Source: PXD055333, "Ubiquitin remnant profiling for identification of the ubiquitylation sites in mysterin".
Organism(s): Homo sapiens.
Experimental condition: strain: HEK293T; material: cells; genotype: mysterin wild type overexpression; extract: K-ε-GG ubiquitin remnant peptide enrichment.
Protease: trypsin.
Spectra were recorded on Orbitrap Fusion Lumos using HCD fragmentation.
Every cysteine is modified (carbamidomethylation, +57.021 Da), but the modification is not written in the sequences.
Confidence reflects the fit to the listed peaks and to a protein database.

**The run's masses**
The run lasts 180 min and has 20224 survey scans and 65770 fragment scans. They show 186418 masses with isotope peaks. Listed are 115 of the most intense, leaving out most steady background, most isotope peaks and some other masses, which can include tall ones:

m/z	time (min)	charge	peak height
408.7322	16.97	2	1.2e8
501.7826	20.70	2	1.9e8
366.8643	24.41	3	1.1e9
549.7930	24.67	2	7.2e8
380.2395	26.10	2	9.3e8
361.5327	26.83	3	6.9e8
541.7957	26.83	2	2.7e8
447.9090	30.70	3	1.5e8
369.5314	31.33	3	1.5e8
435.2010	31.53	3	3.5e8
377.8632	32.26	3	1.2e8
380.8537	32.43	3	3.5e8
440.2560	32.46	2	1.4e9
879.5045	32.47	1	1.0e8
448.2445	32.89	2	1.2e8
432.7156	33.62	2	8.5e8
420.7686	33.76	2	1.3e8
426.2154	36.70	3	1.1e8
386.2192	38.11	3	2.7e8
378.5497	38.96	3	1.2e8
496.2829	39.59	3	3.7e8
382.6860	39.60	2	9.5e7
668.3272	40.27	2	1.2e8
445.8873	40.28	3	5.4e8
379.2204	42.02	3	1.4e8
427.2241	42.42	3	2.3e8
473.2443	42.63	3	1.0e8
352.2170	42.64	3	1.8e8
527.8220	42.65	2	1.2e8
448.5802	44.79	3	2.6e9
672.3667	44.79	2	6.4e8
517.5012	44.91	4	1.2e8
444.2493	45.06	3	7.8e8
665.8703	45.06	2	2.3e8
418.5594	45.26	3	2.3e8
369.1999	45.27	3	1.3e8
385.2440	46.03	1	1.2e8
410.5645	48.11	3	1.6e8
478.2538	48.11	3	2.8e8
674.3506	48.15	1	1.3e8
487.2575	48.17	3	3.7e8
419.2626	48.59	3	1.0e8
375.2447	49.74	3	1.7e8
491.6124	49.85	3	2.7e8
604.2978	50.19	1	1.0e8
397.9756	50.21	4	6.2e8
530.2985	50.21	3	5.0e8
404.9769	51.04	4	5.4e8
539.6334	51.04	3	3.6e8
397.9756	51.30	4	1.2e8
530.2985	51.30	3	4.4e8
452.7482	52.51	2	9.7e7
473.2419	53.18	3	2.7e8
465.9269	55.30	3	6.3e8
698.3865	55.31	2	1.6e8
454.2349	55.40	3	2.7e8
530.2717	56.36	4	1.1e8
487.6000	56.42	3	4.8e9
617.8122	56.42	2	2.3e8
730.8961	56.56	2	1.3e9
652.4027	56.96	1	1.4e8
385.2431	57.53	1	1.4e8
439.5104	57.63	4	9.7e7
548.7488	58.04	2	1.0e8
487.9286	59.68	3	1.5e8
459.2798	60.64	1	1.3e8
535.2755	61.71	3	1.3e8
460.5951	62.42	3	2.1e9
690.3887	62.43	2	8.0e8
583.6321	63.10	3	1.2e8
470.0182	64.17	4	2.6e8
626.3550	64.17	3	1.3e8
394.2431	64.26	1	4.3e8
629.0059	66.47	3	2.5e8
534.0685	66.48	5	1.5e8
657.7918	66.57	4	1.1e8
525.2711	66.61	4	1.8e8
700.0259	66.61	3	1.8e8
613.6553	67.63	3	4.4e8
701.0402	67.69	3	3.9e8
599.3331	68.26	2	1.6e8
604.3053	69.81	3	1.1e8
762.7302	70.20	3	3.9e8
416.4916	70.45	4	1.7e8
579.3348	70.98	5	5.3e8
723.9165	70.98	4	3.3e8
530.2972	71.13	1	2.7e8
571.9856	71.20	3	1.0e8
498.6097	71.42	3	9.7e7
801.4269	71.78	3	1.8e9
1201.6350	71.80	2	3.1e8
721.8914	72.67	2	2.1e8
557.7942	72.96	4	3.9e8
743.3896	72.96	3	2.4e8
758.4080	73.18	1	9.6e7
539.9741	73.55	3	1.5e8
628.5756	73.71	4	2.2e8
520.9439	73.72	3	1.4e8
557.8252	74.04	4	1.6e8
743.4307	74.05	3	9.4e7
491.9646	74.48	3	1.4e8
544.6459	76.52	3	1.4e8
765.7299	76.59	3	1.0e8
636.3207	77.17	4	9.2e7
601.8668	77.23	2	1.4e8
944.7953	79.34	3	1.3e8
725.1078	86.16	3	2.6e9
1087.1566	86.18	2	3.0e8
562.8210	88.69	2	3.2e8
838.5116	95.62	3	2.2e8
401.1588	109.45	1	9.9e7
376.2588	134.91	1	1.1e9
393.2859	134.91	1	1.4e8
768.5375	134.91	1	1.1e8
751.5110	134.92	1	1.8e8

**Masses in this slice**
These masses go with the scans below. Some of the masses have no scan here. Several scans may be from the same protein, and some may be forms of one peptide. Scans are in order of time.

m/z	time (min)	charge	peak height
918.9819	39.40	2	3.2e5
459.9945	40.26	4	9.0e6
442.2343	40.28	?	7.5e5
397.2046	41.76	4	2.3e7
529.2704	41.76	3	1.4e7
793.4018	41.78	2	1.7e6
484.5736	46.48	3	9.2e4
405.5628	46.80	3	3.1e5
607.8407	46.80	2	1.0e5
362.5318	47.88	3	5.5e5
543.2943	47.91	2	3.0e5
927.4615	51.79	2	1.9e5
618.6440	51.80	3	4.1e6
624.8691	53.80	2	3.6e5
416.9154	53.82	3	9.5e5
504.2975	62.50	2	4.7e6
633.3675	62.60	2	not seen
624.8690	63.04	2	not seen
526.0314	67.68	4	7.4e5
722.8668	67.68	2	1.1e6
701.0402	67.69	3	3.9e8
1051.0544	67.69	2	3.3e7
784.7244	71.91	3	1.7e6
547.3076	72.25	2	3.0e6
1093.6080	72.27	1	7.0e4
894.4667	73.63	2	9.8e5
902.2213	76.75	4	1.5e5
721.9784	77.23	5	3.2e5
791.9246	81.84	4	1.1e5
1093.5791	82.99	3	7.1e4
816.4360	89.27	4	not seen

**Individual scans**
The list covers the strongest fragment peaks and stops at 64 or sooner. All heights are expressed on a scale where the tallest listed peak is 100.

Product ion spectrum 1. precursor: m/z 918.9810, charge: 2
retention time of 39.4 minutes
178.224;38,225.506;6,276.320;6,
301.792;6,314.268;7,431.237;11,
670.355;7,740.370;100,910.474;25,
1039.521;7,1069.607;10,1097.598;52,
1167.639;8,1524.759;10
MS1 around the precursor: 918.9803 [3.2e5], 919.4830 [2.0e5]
Sequence: AK[+114.0429]IQDKEGIPPDQQR [50%]; AKIQDK[+114.0429]EGIPPDQQR [35%]
Fragment ions (first sequence): 431.237 y_3, 670.355 b_5, 740.370 y_6, 910.474 y_8, 1039.521 y_9, 1069.607 a_9, 1097.598 b_9

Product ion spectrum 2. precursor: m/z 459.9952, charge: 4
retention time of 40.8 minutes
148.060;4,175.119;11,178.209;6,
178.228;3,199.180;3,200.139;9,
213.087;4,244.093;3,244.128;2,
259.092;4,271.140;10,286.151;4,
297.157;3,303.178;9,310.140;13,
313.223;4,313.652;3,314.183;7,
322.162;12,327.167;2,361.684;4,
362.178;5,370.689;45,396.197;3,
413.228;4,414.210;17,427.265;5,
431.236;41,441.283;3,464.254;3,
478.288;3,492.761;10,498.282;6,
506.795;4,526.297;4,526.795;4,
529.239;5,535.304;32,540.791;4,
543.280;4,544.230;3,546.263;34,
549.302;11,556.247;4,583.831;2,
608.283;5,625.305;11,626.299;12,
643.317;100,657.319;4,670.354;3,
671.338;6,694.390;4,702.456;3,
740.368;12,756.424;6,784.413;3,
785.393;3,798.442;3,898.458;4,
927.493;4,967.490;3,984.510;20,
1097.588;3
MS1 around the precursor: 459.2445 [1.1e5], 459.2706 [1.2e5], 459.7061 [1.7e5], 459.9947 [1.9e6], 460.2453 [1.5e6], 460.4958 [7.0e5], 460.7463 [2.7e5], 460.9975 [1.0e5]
Sequence: AK[+114.0429]IQDKEGIPPDQQR [65%]; AKIQDK[+114.0429]EGIPPDQQR [35%]
Fragment ions (first sequence): 175.119 y_1, 213.087 int PD, 244.093 int QD, 244.128 int DK, 286.151 y_2-17, 297.157 b_2-17, 303.178 y_2, 310.140 int PPD, 313.652 y_5-17^2+, 314.183 b_2, 322.162 y_5^2+, 327.167 b_5-17^2+, 361.684 y_6-18^2+, 362.178 y_6-17^2+, 370.689 y_6^2+, 413.228 y_3-18, 414.210 y_3-17, 427.265 b_3, 431.236 y_3, 464.254 b_7^2+, 492.761 b_8^2+, 529.239 y_4-17, 540.791 b_9-17^2+, 546.263 y_4, 549.302 b_9^2+, 625.305 y_5-18, 643.317 y_5, 670.354 b_5, 740.368 y_6, 798.442 b_6, 927.493 b_7, 967.490 b_8-17, 984.510 b_8, 1097.588 b_9

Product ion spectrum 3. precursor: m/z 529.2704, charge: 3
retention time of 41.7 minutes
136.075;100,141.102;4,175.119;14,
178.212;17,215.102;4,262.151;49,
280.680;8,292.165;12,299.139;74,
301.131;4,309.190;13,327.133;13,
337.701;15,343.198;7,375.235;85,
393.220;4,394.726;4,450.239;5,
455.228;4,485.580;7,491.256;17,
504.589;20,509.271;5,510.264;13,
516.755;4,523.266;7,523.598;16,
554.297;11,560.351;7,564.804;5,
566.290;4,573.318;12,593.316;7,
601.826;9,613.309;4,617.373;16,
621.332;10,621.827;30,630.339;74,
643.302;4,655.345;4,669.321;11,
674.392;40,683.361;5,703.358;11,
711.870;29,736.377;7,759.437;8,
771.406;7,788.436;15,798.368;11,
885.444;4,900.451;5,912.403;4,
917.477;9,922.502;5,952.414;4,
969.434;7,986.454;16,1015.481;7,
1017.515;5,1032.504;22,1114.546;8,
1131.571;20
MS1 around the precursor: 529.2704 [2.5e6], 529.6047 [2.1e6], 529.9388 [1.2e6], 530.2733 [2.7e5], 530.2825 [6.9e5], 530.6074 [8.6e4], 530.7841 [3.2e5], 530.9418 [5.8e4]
Sequence: YYKVDENGK[+114.0429]ISR [99%]
Fragment ions: 136.075 immonium Y, 175.119 y_1, 215.102 int VD, 262.151 y_2, 292.165 int YK, 299.139 a_2, 309.190 y_4^2+, 327.133 b_2, 337.701 y_5^2+, 343.198 int KVD, 375.235 y_3, 394.726 y_6^2+, 450.239 y_7-18^2+, 455.228 b_3, 516.755 y_8^2+, 523.266 prec-18^3+, 523.598 prec-17^3+, 554.297 b_4, 566.290 y_9^2+, 617.373 y_4, 621.332 y_10-18^2+, 621.827 y_10-17^2+, 630.339 y_10^2+, 669.321 b_5, 674.392 y_5, 703.358 y_11-17^2+, 711.870 y_11^2+, 771.406 y_6-17, 788.436 y_6, 798.368 b_6, 900.451 y_7-17, 912.403 b_7, 917.477 y_7, 969.434 b_8, 1015.481 y_8-17, 1032.504 y_8, 1114.546 y_9-17, 1131.571 y_9

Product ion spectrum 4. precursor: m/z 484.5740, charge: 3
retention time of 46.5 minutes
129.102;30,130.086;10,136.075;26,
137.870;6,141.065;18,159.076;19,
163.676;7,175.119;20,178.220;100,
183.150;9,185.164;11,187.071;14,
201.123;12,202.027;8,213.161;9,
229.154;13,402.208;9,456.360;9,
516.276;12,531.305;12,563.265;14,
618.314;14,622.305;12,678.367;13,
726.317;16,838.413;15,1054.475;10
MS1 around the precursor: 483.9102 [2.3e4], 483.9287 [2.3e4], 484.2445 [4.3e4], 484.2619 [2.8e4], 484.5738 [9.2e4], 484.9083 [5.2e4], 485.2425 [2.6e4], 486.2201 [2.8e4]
Sequence: GELVTNCFK[+114.0429]NR [99%]
Fragment ions: 159.076 a_2, 175.119 y_1, 187.071 b_2, 531.305 y_3, 678.367 y_4

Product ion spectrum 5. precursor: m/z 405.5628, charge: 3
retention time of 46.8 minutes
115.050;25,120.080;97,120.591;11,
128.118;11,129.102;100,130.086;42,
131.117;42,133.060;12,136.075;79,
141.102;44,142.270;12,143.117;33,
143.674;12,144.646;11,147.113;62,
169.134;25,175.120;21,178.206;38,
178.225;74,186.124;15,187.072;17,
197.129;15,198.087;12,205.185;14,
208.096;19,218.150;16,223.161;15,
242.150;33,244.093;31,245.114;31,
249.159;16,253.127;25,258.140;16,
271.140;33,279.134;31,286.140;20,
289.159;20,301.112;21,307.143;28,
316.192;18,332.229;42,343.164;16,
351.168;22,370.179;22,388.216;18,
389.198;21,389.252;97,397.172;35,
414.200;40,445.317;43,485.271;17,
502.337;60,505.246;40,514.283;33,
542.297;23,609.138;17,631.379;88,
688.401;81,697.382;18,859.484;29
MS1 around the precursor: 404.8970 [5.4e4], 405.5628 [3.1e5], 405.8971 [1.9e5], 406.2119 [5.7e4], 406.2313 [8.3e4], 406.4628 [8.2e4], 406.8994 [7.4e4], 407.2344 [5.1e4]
Sequence: IQDGLGELK[+114.0429]K [99%]
Fragment ions: 129.102 y_1-18, 130.086 y_1-17, 147.113 y_1, 242.150 b_2, 286.140 int DGL, 316.192 y_4^2+, 343.164 int DGLG, 389.252 y_2, 397.172 b_4-17, 414.200 b_4, 485.271 int ELK[+114.0429], 502.337 y_3, 542.297 y_9-18^2+, 631.379 y_4, 688.401 y_5

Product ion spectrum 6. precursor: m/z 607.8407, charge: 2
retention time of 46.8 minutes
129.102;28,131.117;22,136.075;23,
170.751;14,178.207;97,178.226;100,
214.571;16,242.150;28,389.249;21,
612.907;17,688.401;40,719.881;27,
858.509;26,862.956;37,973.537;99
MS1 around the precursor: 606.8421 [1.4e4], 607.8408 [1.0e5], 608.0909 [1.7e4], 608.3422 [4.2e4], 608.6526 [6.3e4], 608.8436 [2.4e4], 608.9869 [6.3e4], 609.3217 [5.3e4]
Same neutral mass as scan 5, at another charge and at about the same time. Shared peaks include that scan's b_2, y_2 and y_5.
Sequence: IQDGLGELK[+114.0429]K [85%]
Fragment ions: 129.102 y_1-18, 242.150 b_2, 389.249 y_2, 688.401 y_5, 858.509 y_7, 973.537 y_8

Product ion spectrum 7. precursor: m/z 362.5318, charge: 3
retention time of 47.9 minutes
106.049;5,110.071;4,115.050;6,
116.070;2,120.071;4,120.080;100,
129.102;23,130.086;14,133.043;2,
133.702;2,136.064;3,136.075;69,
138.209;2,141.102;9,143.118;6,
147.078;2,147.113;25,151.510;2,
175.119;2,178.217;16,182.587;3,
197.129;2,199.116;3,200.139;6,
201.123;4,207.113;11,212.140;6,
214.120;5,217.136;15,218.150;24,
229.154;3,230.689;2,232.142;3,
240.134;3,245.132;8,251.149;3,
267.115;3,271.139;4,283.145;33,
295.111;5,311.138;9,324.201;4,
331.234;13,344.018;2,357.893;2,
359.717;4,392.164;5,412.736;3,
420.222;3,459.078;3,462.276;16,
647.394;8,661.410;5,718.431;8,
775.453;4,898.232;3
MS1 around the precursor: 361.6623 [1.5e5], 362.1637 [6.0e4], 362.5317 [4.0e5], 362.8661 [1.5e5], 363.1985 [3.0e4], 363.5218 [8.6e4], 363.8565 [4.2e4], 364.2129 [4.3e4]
Sequence: FYAK[+114.0429]MLAK [99%]
Fragment ions: 120.080 immonium F, 129.102 y_1-18, 130.086 y_1-17, 136.075 immonium Y, 147.113 y_1, 200.139 y_2-18, 201.123 y_2-17, 217.136 int ML-28, 218.150 y_2, 245.132 int ML, 283.145 a_2, 311.138 b_2, 331.234 y_3, 462.276 y_4, 775.453 y_6

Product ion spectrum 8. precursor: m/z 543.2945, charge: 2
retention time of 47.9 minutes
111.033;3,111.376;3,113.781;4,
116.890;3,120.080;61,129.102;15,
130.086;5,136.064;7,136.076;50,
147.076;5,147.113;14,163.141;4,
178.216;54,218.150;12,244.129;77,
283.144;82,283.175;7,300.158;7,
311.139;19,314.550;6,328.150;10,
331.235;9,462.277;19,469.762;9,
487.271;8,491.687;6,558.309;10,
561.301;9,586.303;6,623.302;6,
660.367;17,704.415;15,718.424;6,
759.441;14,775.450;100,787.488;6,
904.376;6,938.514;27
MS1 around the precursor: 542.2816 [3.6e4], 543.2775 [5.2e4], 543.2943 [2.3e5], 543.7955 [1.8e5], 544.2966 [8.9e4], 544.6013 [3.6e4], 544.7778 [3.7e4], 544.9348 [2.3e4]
The same neutral mass as scan 7, in a different charge state and at about the same time. Recurring here: that scan's b_2, y_1, y_2, y_3, y_4 and y_6.
Sequence: FYAK[+114.0429]MLAK [99%]
Fragment ions: 120.080 immonium F, 129.102 y_1-18, 130.086 y_1-17, 136.076 immonium Y, 147.113 y_1, 218.150 y_2, 283.144 a_2, 311.139 b_2, 331.235 y_3, 462.277 y_4, 469.762 y_7^2+, 487.271 int K[+114.0429]ML, 558.309 int AK[+114.0429]ML, 704.415 y_5, 775.450 y_6, 938.514 y_7

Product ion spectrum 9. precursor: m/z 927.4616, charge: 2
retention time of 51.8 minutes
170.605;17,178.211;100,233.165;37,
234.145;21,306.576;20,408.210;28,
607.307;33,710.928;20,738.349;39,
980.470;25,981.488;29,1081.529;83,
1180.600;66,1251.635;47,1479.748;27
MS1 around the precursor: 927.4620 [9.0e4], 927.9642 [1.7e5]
Sequence: FINNNAVTK[+114.0429]MAQSSSK [99%]
Fragment ions: 233.165 a_2, 234.145 y_2, 408.210 y_4, 607.307 y_6, 738.349 y_7, 980.470 y_8, 1081.529 y_9, 1180.600 y_10, 1251.635 y_11

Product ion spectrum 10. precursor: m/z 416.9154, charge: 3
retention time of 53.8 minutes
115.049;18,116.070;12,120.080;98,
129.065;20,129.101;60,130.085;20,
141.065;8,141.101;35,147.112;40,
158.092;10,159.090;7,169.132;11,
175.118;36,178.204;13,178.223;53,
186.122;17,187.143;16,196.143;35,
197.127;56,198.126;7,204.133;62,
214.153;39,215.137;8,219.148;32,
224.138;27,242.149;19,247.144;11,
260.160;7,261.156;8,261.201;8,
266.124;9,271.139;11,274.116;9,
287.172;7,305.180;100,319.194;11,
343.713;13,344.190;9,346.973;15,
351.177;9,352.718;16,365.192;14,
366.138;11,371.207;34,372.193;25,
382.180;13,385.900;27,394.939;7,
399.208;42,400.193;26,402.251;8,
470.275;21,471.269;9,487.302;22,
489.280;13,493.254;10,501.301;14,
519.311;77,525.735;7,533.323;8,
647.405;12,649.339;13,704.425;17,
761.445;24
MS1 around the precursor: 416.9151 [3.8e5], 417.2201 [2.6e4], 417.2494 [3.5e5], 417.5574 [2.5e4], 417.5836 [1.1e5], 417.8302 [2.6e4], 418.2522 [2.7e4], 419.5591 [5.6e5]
Sequence: QIFVK[+114.0429]TLTGK [99%]
Fragment ions: 120.080 immonium F, 129.101 y_1-18, 130.085 y_1-17, 147.112 y_1, 186.122 y_2-18, 187.143 int TL-28, 197.127 int TL-18, 204.133 y_2, 214.153 a_2, 215.137 int TL, 219.148 int FV-28, 224.138 b_2-18, 242.149 b_2, 247.144 int FV, 260.160 y_5^2+, 261.156 int IF, 287.172 y_3-18, 305.180 y_3, 344.190 int K[+114.0429]T, 371.207 b_3-18, 372.193 b_3-17, 470.275 b_4-18, 489.280 int FVK[+114.0429], 501.301 y_5-18, 519.311 y_5, 761.445 y_6

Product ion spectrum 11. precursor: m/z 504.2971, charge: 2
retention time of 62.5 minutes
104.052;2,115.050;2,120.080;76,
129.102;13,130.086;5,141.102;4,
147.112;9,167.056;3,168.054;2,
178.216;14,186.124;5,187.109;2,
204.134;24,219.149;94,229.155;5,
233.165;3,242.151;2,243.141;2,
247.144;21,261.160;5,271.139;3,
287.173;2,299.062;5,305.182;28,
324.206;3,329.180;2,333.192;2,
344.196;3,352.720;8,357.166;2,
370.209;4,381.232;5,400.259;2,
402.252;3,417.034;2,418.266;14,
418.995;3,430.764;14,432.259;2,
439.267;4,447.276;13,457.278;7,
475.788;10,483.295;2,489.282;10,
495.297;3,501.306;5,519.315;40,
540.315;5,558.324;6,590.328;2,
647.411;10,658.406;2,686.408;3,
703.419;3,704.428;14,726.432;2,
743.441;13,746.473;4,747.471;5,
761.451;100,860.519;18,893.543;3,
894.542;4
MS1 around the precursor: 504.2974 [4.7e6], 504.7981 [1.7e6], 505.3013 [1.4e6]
Compared with scan 10, the neutral mass is about 241.14 Da lighter. Recurring here: scan 10's y_1, y_2, y_3, y_5 and y_6.
Sequence: FVK[+114.0429]TLTGK [99%]
Fragment ions: 120.080 immonium F, 129.102 y_1-18, 130.086 y_1-17, 147.112 y_1, 186.124 y_2-18, 187.109 y_2-17, 204.134 y_2, 219.149 a_2, 247.144 b_2, 287.173 y_3-18, 305.182 y_3, 344.196 int K[+114.0429]T, 381.232 y_6^2+, 400.259 y_4-18, 418.266 y_4, 430.764 y_7^2+, 439.267 int K[+114.0429]TL-18, 457.278 int K[+114.0429]TL, 489.282 b_3, 495.297 prec-18^2+, 501.306 y_5-18, 519.315 y_5, 558.324 int K[+114.0429]TLT, 590.328 b_4, 703.419 b_5, 743.441 y_6-18, 761.451 y_6, 860.519 y_7

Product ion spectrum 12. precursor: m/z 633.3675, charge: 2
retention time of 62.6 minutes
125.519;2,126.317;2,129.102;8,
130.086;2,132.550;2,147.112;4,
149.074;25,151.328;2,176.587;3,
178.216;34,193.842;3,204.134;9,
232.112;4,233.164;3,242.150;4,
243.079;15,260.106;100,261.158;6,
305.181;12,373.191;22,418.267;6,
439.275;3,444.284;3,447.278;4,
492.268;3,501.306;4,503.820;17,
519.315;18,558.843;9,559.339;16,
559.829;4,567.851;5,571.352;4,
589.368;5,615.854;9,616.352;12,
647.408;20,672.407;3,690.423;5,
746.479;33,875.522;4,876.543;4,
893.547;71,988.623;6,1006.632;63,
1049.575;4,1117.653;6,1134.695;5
Compared with scan 10, the neutral mass is about 17.00 Da heavier. Recurring here: that scan's y_1, y_2, y_3 and y_5.
Sequence: MQIFVKTLTGK [99%]
Fragment ions: 129.102 y_1-18, 130.086 y_1-17, 147.112 y_1, 204.134 y_2, 232.112 a_2, 233.164 int IF-28, 242.150 int QI, 243.079 b_2-17, 260.106 b_2, 261.158 int IF, 305.181 y_3, 373.191 b_3, 418.267 y_4, 444.284 int KTLT, 447.278 y_8^2+, 501.306 y_5-18, 503.820 y_9^2+, 519.315 y_5, 558.843 y_10-18^2+, 559.339 y_10-17^2+, 567.851 y_10^2+, 647.408 y_6, 746.479 y_7, 893.547 y_8, 988.623 y_9-18, 1006.632 y_9, 1134.695 y_10

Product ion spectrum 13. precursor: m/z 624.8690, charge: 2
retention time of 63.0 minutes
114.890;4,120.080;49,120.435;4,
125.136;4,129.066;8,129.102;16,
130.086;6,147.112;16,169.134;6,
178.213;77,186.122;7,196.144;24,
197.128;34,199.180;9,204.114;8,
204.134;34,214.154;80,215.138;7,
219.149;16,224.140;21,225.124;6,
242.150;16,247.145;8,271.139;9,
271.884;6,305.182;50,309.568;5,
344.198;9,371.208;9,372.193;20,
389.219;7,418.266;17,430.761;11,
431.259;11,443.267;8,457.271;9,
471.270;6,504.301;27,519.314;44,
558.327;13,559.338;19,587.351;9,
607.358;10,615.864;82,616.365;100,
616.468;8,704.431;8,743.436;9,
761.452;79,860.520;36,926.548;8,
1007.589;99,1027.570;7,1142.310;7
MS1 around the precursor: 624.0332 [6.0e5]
The same neutral mass as scan 10, in a different charge state, but 9 min later. The peaks in common include that scan's b_2, y_1, y_2, y_3, y_5 and y_6.
Sequence: QIFVK[+114.0429]TLTGK [99%]
Fragment ions: 120.080 immonium F, 129.102 y_1-18, 130.086 y_1-17, 147.112 y_1, 186.122 y_2-18, 197.128 int TL-18, 204.134 y_2, 214.154 a_2, 215.138 int TL, 219.149 int FV-28, 224.140 b_2-18, 225.124 b_2-17, 242.150 b_2, 247.145 int FV, 305.182 y_3, 371.208 b_3-18, 372.193 b_3-17, 389.219 b_3, 418.266 y_4, 430.761 y_7^2+, 431.259 y_7^2+ iso1, 504.301 y_8^2+, 519.314 y_5, 558.327 int K[+114.0429]TLT, 615.864 prec-18^2+, 616.365 prec-18^2+ iso1, 743.436 y_6-18, 761.452 y_6, 860.520 y_7, 926.548 b_7-18, 1007.589 y_8

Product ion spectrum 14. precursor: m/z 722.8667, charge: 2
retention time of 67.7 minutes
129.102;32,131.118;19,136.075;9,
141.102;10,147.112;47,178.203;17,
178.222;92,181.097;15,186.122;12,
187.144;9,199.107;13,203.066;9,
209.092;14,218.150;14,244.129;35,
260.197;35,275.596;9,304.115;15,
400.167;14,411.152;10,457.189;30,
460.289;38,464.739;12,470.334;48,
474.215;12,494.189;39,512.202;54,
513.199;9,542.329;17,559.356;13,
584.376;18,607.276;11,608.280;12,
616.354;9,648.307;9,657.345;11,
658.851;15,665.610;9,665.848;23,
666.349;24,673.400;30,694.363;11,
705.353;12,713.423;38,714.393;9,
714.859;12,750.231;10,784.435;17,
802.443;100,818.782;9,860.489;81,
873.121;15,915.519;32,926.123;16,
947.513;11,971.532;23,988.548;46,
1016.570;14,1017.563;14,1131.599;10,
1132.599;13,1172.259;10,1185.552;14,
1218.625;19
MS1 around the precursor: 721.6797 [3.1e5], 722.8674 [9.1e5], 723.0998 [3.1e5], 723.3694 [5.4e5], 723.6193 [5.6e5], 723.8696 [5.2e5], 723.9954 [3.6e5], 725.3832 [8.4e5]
Sequence: EPSDTIENVK[+114.0429]AK [99%]
Fragment ions: 129.102 y_1-18, 147.112 y_1, 199.107 a_2, 209.092 b_2-18, 218.150 y_2, 304.115 int SDT, 411.152 b_4-18, 460.289 y_3, 512.202 b_5-18, 542.329 y_4-17, 559.356 y_4, 673.400 y_5, 784.435 y_6-18, 802.443 y_6, 915.519 y_7, 1016.570 y_8, 1131.599 y_9, 1132.599 y_9 iso1, 1218.625 y_10

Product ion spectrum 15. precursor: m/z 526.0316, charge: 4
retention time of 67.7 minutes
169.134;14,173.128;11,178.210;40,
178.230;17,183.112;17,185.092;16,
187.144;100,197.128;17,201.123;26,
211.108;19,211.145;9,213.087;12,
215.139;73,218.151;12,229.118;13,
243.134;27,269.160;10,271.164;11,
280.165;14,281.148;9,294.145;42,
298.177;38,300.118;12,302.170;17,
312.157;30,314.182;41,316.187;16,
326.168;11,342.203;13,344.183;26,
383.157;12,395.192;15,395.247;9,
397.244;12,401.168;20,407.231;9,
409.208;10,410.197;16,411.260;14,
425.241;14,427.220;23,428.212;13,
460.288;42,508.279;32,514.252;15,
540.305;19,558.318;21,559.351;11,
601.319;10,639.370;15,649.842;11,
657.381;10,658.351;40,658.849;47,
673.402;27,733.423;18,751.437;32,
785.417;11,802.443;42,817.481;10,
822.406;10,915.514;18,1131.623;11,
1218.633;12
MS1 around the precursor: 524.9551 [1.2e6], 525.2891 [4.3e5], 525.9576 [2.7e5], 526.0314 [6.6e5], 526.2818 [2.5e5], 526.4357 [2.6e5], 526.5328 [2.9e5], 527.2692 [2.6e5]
Against scan 14, the neutral mass is about 656.38 Da heavier. The two peak together, so the shorter may have broken off the longer in the ion source. The peaks in common include that scan's y_2, y_3, y_4, y_5, y_6, y_7 and y_10.
Sequence: TITLEVEPSDTIENVK[+114.0429]AK [99%]
Fragment ions: 185.092 int PS, 187.144 a_2, 197.128 b_2-18, 201.123 y_2-17, 211.108 int EV-18, 215.139 b_2, 218.151 y_2, 229.118 int EV, 243.134 int LE, 298.177 b_3-18, 300.118 int PSD, 314.182 int K[+114.0429]A, 316.187 b_3, 326.168 int VEP, 342.203 int LEV, 344.183 int TLE, 401.168 int PSDT, 411.260 b_4-18, 460.288 y_3, 514.252 int PSDTI, 540.305 b_5-18, 558.318 b_5, 559.351 y_4, 639.370 b_6-18, 649.842 y_11-17^2+, 657.381 b_6, 658.351 y_11^2+, 658.849 y_11^2+ iso1, 673.402 y_5, 785.417 y_6-17, 802.443 y_6, 915.514 y_7, 1218.633 y_10

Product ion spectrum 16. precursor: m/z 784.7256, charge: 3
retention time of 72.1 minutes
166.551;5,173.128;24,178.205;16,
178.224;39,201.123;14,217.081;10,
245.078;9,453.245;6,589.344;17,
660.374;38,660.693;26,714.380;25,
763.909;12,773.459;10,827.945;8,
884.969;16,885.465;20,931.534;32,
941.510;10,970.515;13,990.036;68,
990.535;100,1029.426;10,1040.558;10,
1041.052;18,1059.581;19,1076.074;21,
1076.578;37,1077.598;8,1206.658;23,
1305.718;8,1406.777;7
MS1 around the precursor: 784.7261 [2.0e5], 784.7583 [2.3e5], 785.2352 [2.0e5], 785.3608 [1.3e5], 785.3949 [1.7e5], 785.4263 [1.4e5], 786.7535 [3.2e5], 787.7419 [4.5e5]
Sequence: not identified

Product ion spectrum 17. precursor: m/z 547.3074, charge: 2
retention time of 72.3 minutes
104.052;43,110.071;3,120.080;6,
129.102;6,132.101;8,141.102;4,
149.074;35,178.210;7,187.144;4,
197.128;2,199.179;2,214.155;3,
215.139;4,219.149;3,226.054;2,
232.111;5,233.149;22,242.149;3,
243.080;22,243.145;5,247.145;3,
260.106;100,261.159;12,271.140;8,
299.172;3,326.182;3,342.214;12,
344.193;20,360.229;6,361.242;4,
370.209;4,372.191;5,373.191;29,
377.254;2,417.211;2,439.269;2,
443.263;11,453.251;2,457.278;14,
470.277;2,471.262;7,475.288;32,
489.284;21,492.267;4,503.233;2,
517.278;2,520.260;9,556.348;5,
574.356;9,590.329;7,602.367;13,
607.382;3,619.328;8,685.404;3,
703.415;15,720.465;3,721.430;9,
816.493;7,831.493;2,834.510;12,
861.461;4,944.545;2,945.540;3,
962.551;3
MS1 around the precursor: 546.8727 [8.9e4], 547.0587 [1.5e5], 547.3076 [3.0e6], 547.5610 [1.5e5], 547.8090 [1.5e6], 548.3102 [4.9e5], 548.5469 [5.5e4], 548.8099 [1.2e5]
Compared with scan 12, this peptide measures about 172.12 Da lighter. The peaks in common include that scan's b_2 and b_3. Shifted by that mass: that scan's y_6 to 475.288 (y_3 here), y_7 to 574.356 (y_4 here), y_8 to 721.430 (y_5 here), y_9 to 834.510 (y_6 here).
Sequence: MQIFVK[+114.0429]TL [99%]
Fragment ions: 104.052 immonium M, 120.080 immonium F, 132.101 y_1, 214.155 int QI-28, 215.139 y_2-18, 219.149 int FV-28, 232.111 a_2, 233.149 y_2, 242.149 int QI, 243.080 b_2-17, 247.145 int FV, 260.106 b_2, 261.159 int IF, 326.182 int K[+114.0429]T-18, 342.214 int VK[+114.0429], 344.193 int K[+114.0429]T, 360.229 int IFV, 373.191 b_3, 443.263 int VK[+114.0429]T, 457.278 y_3-18, 475.288 y_3, 489.284 int FVK[+114.0429], 492.267 a_4, 503.233 b_4-17, 520.260 b_4, 556.348 y_4-18, 574.356 y_4, 590.329 int FVK[+114.0429]T, 602.367 int IFVK[+114.0429], 619.328 b_5, 703.415 y_5-18, 721.430 y_5, 816.493 y_6-18, 834.510 y_6, 861.461 b_6, 945.540 y_7-17

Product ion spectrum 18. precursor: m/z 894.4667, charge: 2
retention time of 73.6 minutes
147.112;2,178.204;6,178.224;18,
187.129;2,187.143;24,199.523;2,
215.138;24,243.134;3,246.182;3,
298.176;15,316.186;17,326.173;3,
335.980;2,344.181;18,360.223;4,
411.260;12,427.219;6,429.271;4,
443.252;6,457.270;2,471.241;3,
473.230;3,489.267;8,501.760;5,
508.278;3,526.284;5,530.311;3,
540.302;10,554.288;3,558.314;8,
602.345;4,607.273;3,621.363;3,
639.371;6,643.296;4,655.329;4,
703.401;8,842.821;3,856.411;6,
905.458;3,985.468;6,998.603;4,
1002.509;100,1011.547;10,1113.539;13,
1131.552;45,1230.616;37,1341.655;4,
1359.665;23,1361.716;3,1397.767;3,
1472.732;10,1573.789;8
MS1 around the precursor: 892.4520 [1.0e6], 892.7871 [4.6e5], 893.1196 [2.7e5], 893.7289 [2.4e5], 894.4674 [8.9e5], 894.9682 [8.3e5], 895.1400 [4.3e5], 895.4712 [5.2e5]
Against scan 15, the neutral mass is about 313.18 Da lighter. Recurring here: that scan's b_2, b_3 and b_5. Shifted by that mass: that scan's y_3 to 147.112 (y_1 here), y_5 to 360.223 (y_3 here), y_6 to 489.267 (y_4 here), y_7 to 602.345 (y_5 here), y_10 to 905.458 (y_8 here).
Sequence: TITLEVEPSDTIENVK [99%]
Fragment ions: 147.112 y_1, 187.143 a_2, 215.138 b_2, 243.134 int LE, 246.182 y_2, 298.176 b_3-18, 316.186 b_3, 326.173 int VEP, 344.181 int TLE, 360.223 y_3, 411.260 b_4-18, 429.271 b_4, 443.252 int TLEV, 471.241 int LEVE, 489.267 y_4, 501.760 y_9^2+, 540.302 b_5-18, 558.314 b_5, 602.345 y_5, 639.371 b_6-18, 643.296 int PSDTIE, 703.401 y_6, 905.458 y_8, 985.468 y_9-17, 1002.509 y_9, 1113.539 y_10-18, 1131.552 y_10, 1230.616 y_11, 1341.655 y_12-18, 1359.665 y_12, 1472.732 y_13, 1573.789 y_14

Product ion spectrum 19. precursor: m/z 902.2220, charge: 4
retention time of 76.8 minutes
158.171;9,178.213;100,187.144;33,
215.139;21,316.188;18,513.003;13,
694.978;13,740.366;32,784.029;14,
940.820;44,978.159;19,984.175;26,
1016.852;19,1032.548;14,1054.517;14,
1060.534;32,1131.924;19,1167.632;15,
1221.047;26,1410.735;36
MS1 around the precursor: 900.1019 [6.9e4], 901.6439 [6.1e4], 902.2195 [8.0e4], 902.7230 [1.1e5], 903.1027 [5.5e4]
Sequence: TITLEVEPSDTIENVK[+114.0429]AKIQDKEGIPPDQQR [25%]; TITLEVEPSDTIENVKAK[+114.0429]IQDKEGIPPDQQR [25%]; TITLEVEPSDTIENVKAKIQDK[+114.0429]EGIPPDQQR [10%]
Fragment ions (first sequence): 187.144 a_2, 215.139 b_2, 316.188 b_3, 740.366 y_6, 940.820 y_24^3+, 1016.852 y_26^3+, 1032.548 y_17^2+, 1167.632 y_10, 1410.735 y_24^2+

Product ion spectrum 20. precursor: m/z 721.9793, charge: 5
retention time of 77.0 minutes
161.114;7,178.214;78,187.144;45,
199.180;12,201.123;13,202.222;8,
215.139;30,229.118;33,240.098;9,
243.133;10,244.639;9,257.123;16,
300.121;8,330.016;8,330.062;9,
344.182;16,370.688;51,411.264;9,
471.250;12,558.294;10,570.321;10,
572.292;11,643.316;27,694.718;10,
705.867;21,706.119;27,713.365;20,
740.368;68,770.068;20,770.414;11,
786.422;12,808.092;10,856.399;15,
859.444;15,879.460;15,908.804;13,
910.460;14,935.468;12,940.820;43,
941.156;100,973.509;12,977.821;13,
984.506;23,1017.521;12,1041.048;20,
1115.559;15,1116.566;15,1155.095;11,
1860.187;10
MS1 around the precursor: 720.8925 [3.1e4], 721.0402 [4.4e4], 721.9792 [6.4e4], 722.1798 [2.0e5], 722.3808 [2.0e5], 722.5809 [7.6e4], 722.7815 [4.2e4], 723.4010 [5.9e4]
Sequence: TITLEVEPSDTIENVKAKIQDK[+114.0429]EGIPPDQQR [30%]; TITLEVEPSDTIENVKAK[+114.0429]IQDKEGIPPDQQR [15%]; TITLEVEPSDTIENVK[+114.0429]AKIQDKEGIPPDQQR [10%]
Fragment ions (first sequence): 187.144 a_2, 215.139 b_2, 300.121 int PSD, 344.182 int TLE, 370.688 y_6^2+, 411.264 b_4-18, 643.316 y_5, 694.718 b_19^3+, 740.368 y_6, 786.422 b_7, 879.460 y_22^3+, 940.820 y_24^3+, 941.156 y_24^3+ iso1

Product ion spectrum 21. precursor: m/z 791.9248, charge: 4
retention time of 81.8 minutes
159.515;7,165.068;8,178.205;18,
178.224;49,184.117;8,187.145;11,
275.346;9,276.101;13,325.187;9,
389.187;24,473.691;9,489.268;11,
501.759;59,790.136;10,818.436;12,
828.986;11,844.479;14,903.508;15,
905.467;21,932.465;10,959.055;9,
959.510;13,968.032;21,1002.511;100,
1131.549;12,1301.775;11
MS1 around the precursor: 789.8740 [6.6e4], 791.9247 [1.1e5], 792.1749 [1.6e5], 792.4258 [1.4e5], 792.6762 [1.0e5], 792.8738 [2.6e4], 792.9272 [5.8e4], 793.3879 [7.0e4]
Sequence: M[+15.9949]QIFVKTLTGK[+114.0429]TITLEVEPSDTIENVK [45%]; M[+15.9949]QIFVK[+114.0429]TLTGKTITLEVEPSDTIENVK [40%]
Fragment ions (first sequence): 276.101 b_2, 325.187 b_3-64, 389.187 b_3, 489.268 y_4, 501.759 y_9^2+, 818.436 y_7, 903.508 b_15^2+, 905.467 y_8, 959.510 b_16-17^2+, 968.032 b_16^2+, 1002.511 y_9, 1131.549 y_10

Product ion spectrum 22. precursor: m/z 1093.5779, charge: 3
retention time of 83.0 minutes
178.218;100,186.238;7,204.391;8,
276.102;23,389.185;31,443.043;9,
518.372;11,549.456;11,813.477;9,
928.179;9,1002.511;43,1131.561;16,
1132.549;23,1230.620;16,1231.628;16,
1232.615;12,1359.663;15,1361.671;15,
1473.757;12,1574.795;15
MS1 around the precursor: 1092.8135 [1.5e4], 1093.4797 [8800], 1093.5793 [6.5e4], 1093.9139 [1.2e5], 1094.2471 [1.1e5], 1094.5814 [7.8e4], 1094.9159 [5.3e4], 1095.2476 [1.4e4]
Sequence: M[+15.9949]QIFVK[+114.0429]TLTGK[+114.0429]TITLEVEPSDTIENVK [30%]
Fragment ions: 276.102 b_2, 389.185 b_3, 1002.511 y_9, 1131.561 y_10, 1230.620 y_11, 1231.628 y_11 iso1, 1359.663 y_12

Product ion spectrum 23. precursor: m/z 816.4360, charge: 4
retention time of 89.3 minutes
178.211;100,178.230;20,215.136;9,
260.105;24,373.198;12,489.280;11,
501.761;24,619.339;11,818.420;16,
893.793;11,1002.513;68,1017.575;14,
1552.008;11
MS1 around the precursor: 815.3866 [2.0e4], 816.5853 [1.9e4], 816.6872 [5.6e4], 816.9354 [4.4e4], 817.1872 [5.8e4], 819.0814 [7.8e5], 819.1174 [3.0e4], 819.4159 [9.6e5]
Sequence: MQIFVK[+114.0429]TLTGK[+114.0429]TITLEVEPSDTIENVK [35%]
Fragment ions: 260.105 b_2, 489.280 int FVK[+114.0429], 501.761 y_9^2+, 619.339 b_5, 818.420 y_7, 1002.513 y_9

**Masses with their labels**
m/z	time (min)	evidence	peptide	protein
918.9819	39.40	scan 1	AK[+114.0429]IQDKEGIPPDQQR (site uncertain)	RPS27A (or a close relative)
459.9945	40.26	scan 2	AK[+114.0429]IQDKEGIPPDQQR (site uncertain)	RPS27A (or a close relative)
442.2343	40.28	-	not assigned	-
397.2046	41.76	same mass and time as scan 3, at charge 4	YYKVDENGK[+114.0429]ISR	RPS27A
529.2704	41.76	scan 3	YYKVDENGK[+114.0429]ISR	RPS27A
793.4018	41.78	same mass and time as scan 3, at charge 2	YYKVDENGK[+114.0429]ISR	RPS27A
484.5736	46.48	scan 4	GELVTNCFK[+114.0429]NR	CUL1
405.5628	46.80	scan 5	IQDGLGELK[+114.0429]K	CUL1
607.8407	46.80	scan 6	IQDGLGELK[+114.0429]K	CUL1
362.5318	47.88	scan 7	FYAK[+114.0429]MLAK	CUL1
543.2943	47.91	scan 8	FYAK[+114.0429]MLAK	CUL1
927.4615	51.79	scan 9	FINNNAVTK[+114.0429]MAQSSSK	CUL1
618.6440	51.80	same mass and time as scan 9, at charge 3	FINNNAVTK[+114.0429]MAQSSSK	CUL1
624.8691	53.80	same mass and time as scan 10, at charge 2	QIFVK[+114.0429]TLTGK	RPS27A (or a close relative)
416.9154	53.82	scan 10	QIFVK[+114.0429]TLTGK	RPS27A (or a close relative)
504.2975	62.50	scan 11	FVK[+114.0429]TLTGK	RPS27A (or a close relative)
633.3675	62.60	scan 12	MQIFVKTLTGK	RPS27A (or a close relative)
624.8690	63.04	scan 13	QIFVK[+114.0429]TLTGK	RPS27A (or a close relative)
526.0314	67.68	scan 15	TITLEVEPSDTIENVK[+114.0429]AK	RPS27A (or a close relative)
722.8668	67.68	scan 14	EPSDTIENVK[+114.0429]AK	RPS27A (or a close relative)
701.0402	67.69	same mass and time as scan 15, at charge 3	TITLEVEPSDTIENVK[+114.0429]AK	RPS27A (or a close relative)
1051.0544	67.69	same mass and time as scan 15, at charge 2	TITLEVEPSDTIENVK[+114.0429]AK	RPS27A (or a close relative)
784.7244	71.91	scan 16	not assigned	-
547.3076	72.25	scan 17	MQIFVK[+114.0429]TL	RPS27A (or a close relative)
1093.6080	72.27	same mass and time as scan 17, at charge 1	MQIFVK[+114.0429]TL	RPS27A (or a close relative)
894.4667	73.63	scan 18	TITLEVEPSDTIENVK	RPS27A (or a close relative)
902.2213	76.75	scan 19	TITLEVEPSDTIENVK[+114.0429]AKIQDKEGIPPDQQR (only a guess)	RPS27A (or a close relative), if the peptide is right
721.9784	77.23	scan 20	TITLEVEPSDTIENVKAKIQDK[+114.0429]EGIPPDQQR (only a guess)	RPS27A (or a close relative), if the peptide is right
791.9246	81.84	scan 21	M[+15.9949]QIFVKTLTGK[+114.0429]TITLEVEPSDTIENVK (site uncertain)	RPS27A (or a close relative)
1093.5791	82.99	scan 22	M[+15.9949]QIFVK[+114.0429]TLTGK[+114.0429]TITLEVEPSDTIENVK (only a guess)	RPS27A (or a close relative), if the peptide is right
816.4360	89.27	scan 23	MQIFVK[+114.0429]TLTGK[+114.0429]TITLEVEPSDTIENVK (only a guess)	RPS27A (or a close relative), if the peptide is right

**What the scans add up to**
- Scans 1, 2, 3, 10, 11, 12, 13, 14, 15, 17, 18 and 21: 10 peptides of Ubiquitin-ribosomal protein eS31 fusion protein (RPS27A, P62979). These scans cover residues 1-42 and 105-116 of its 156 residues. 9 of the peptides could also come from a close relative. Scans 19, 20, 22 and 23 may belong here too.
- Scans 4, 5, 6, 7, 8 and 9: 4 peptides of Cullin-1 (CUL1, Q13616). These scans cover residues 329-338, 402-417, 465-472 and 588-598 of its 776 residues.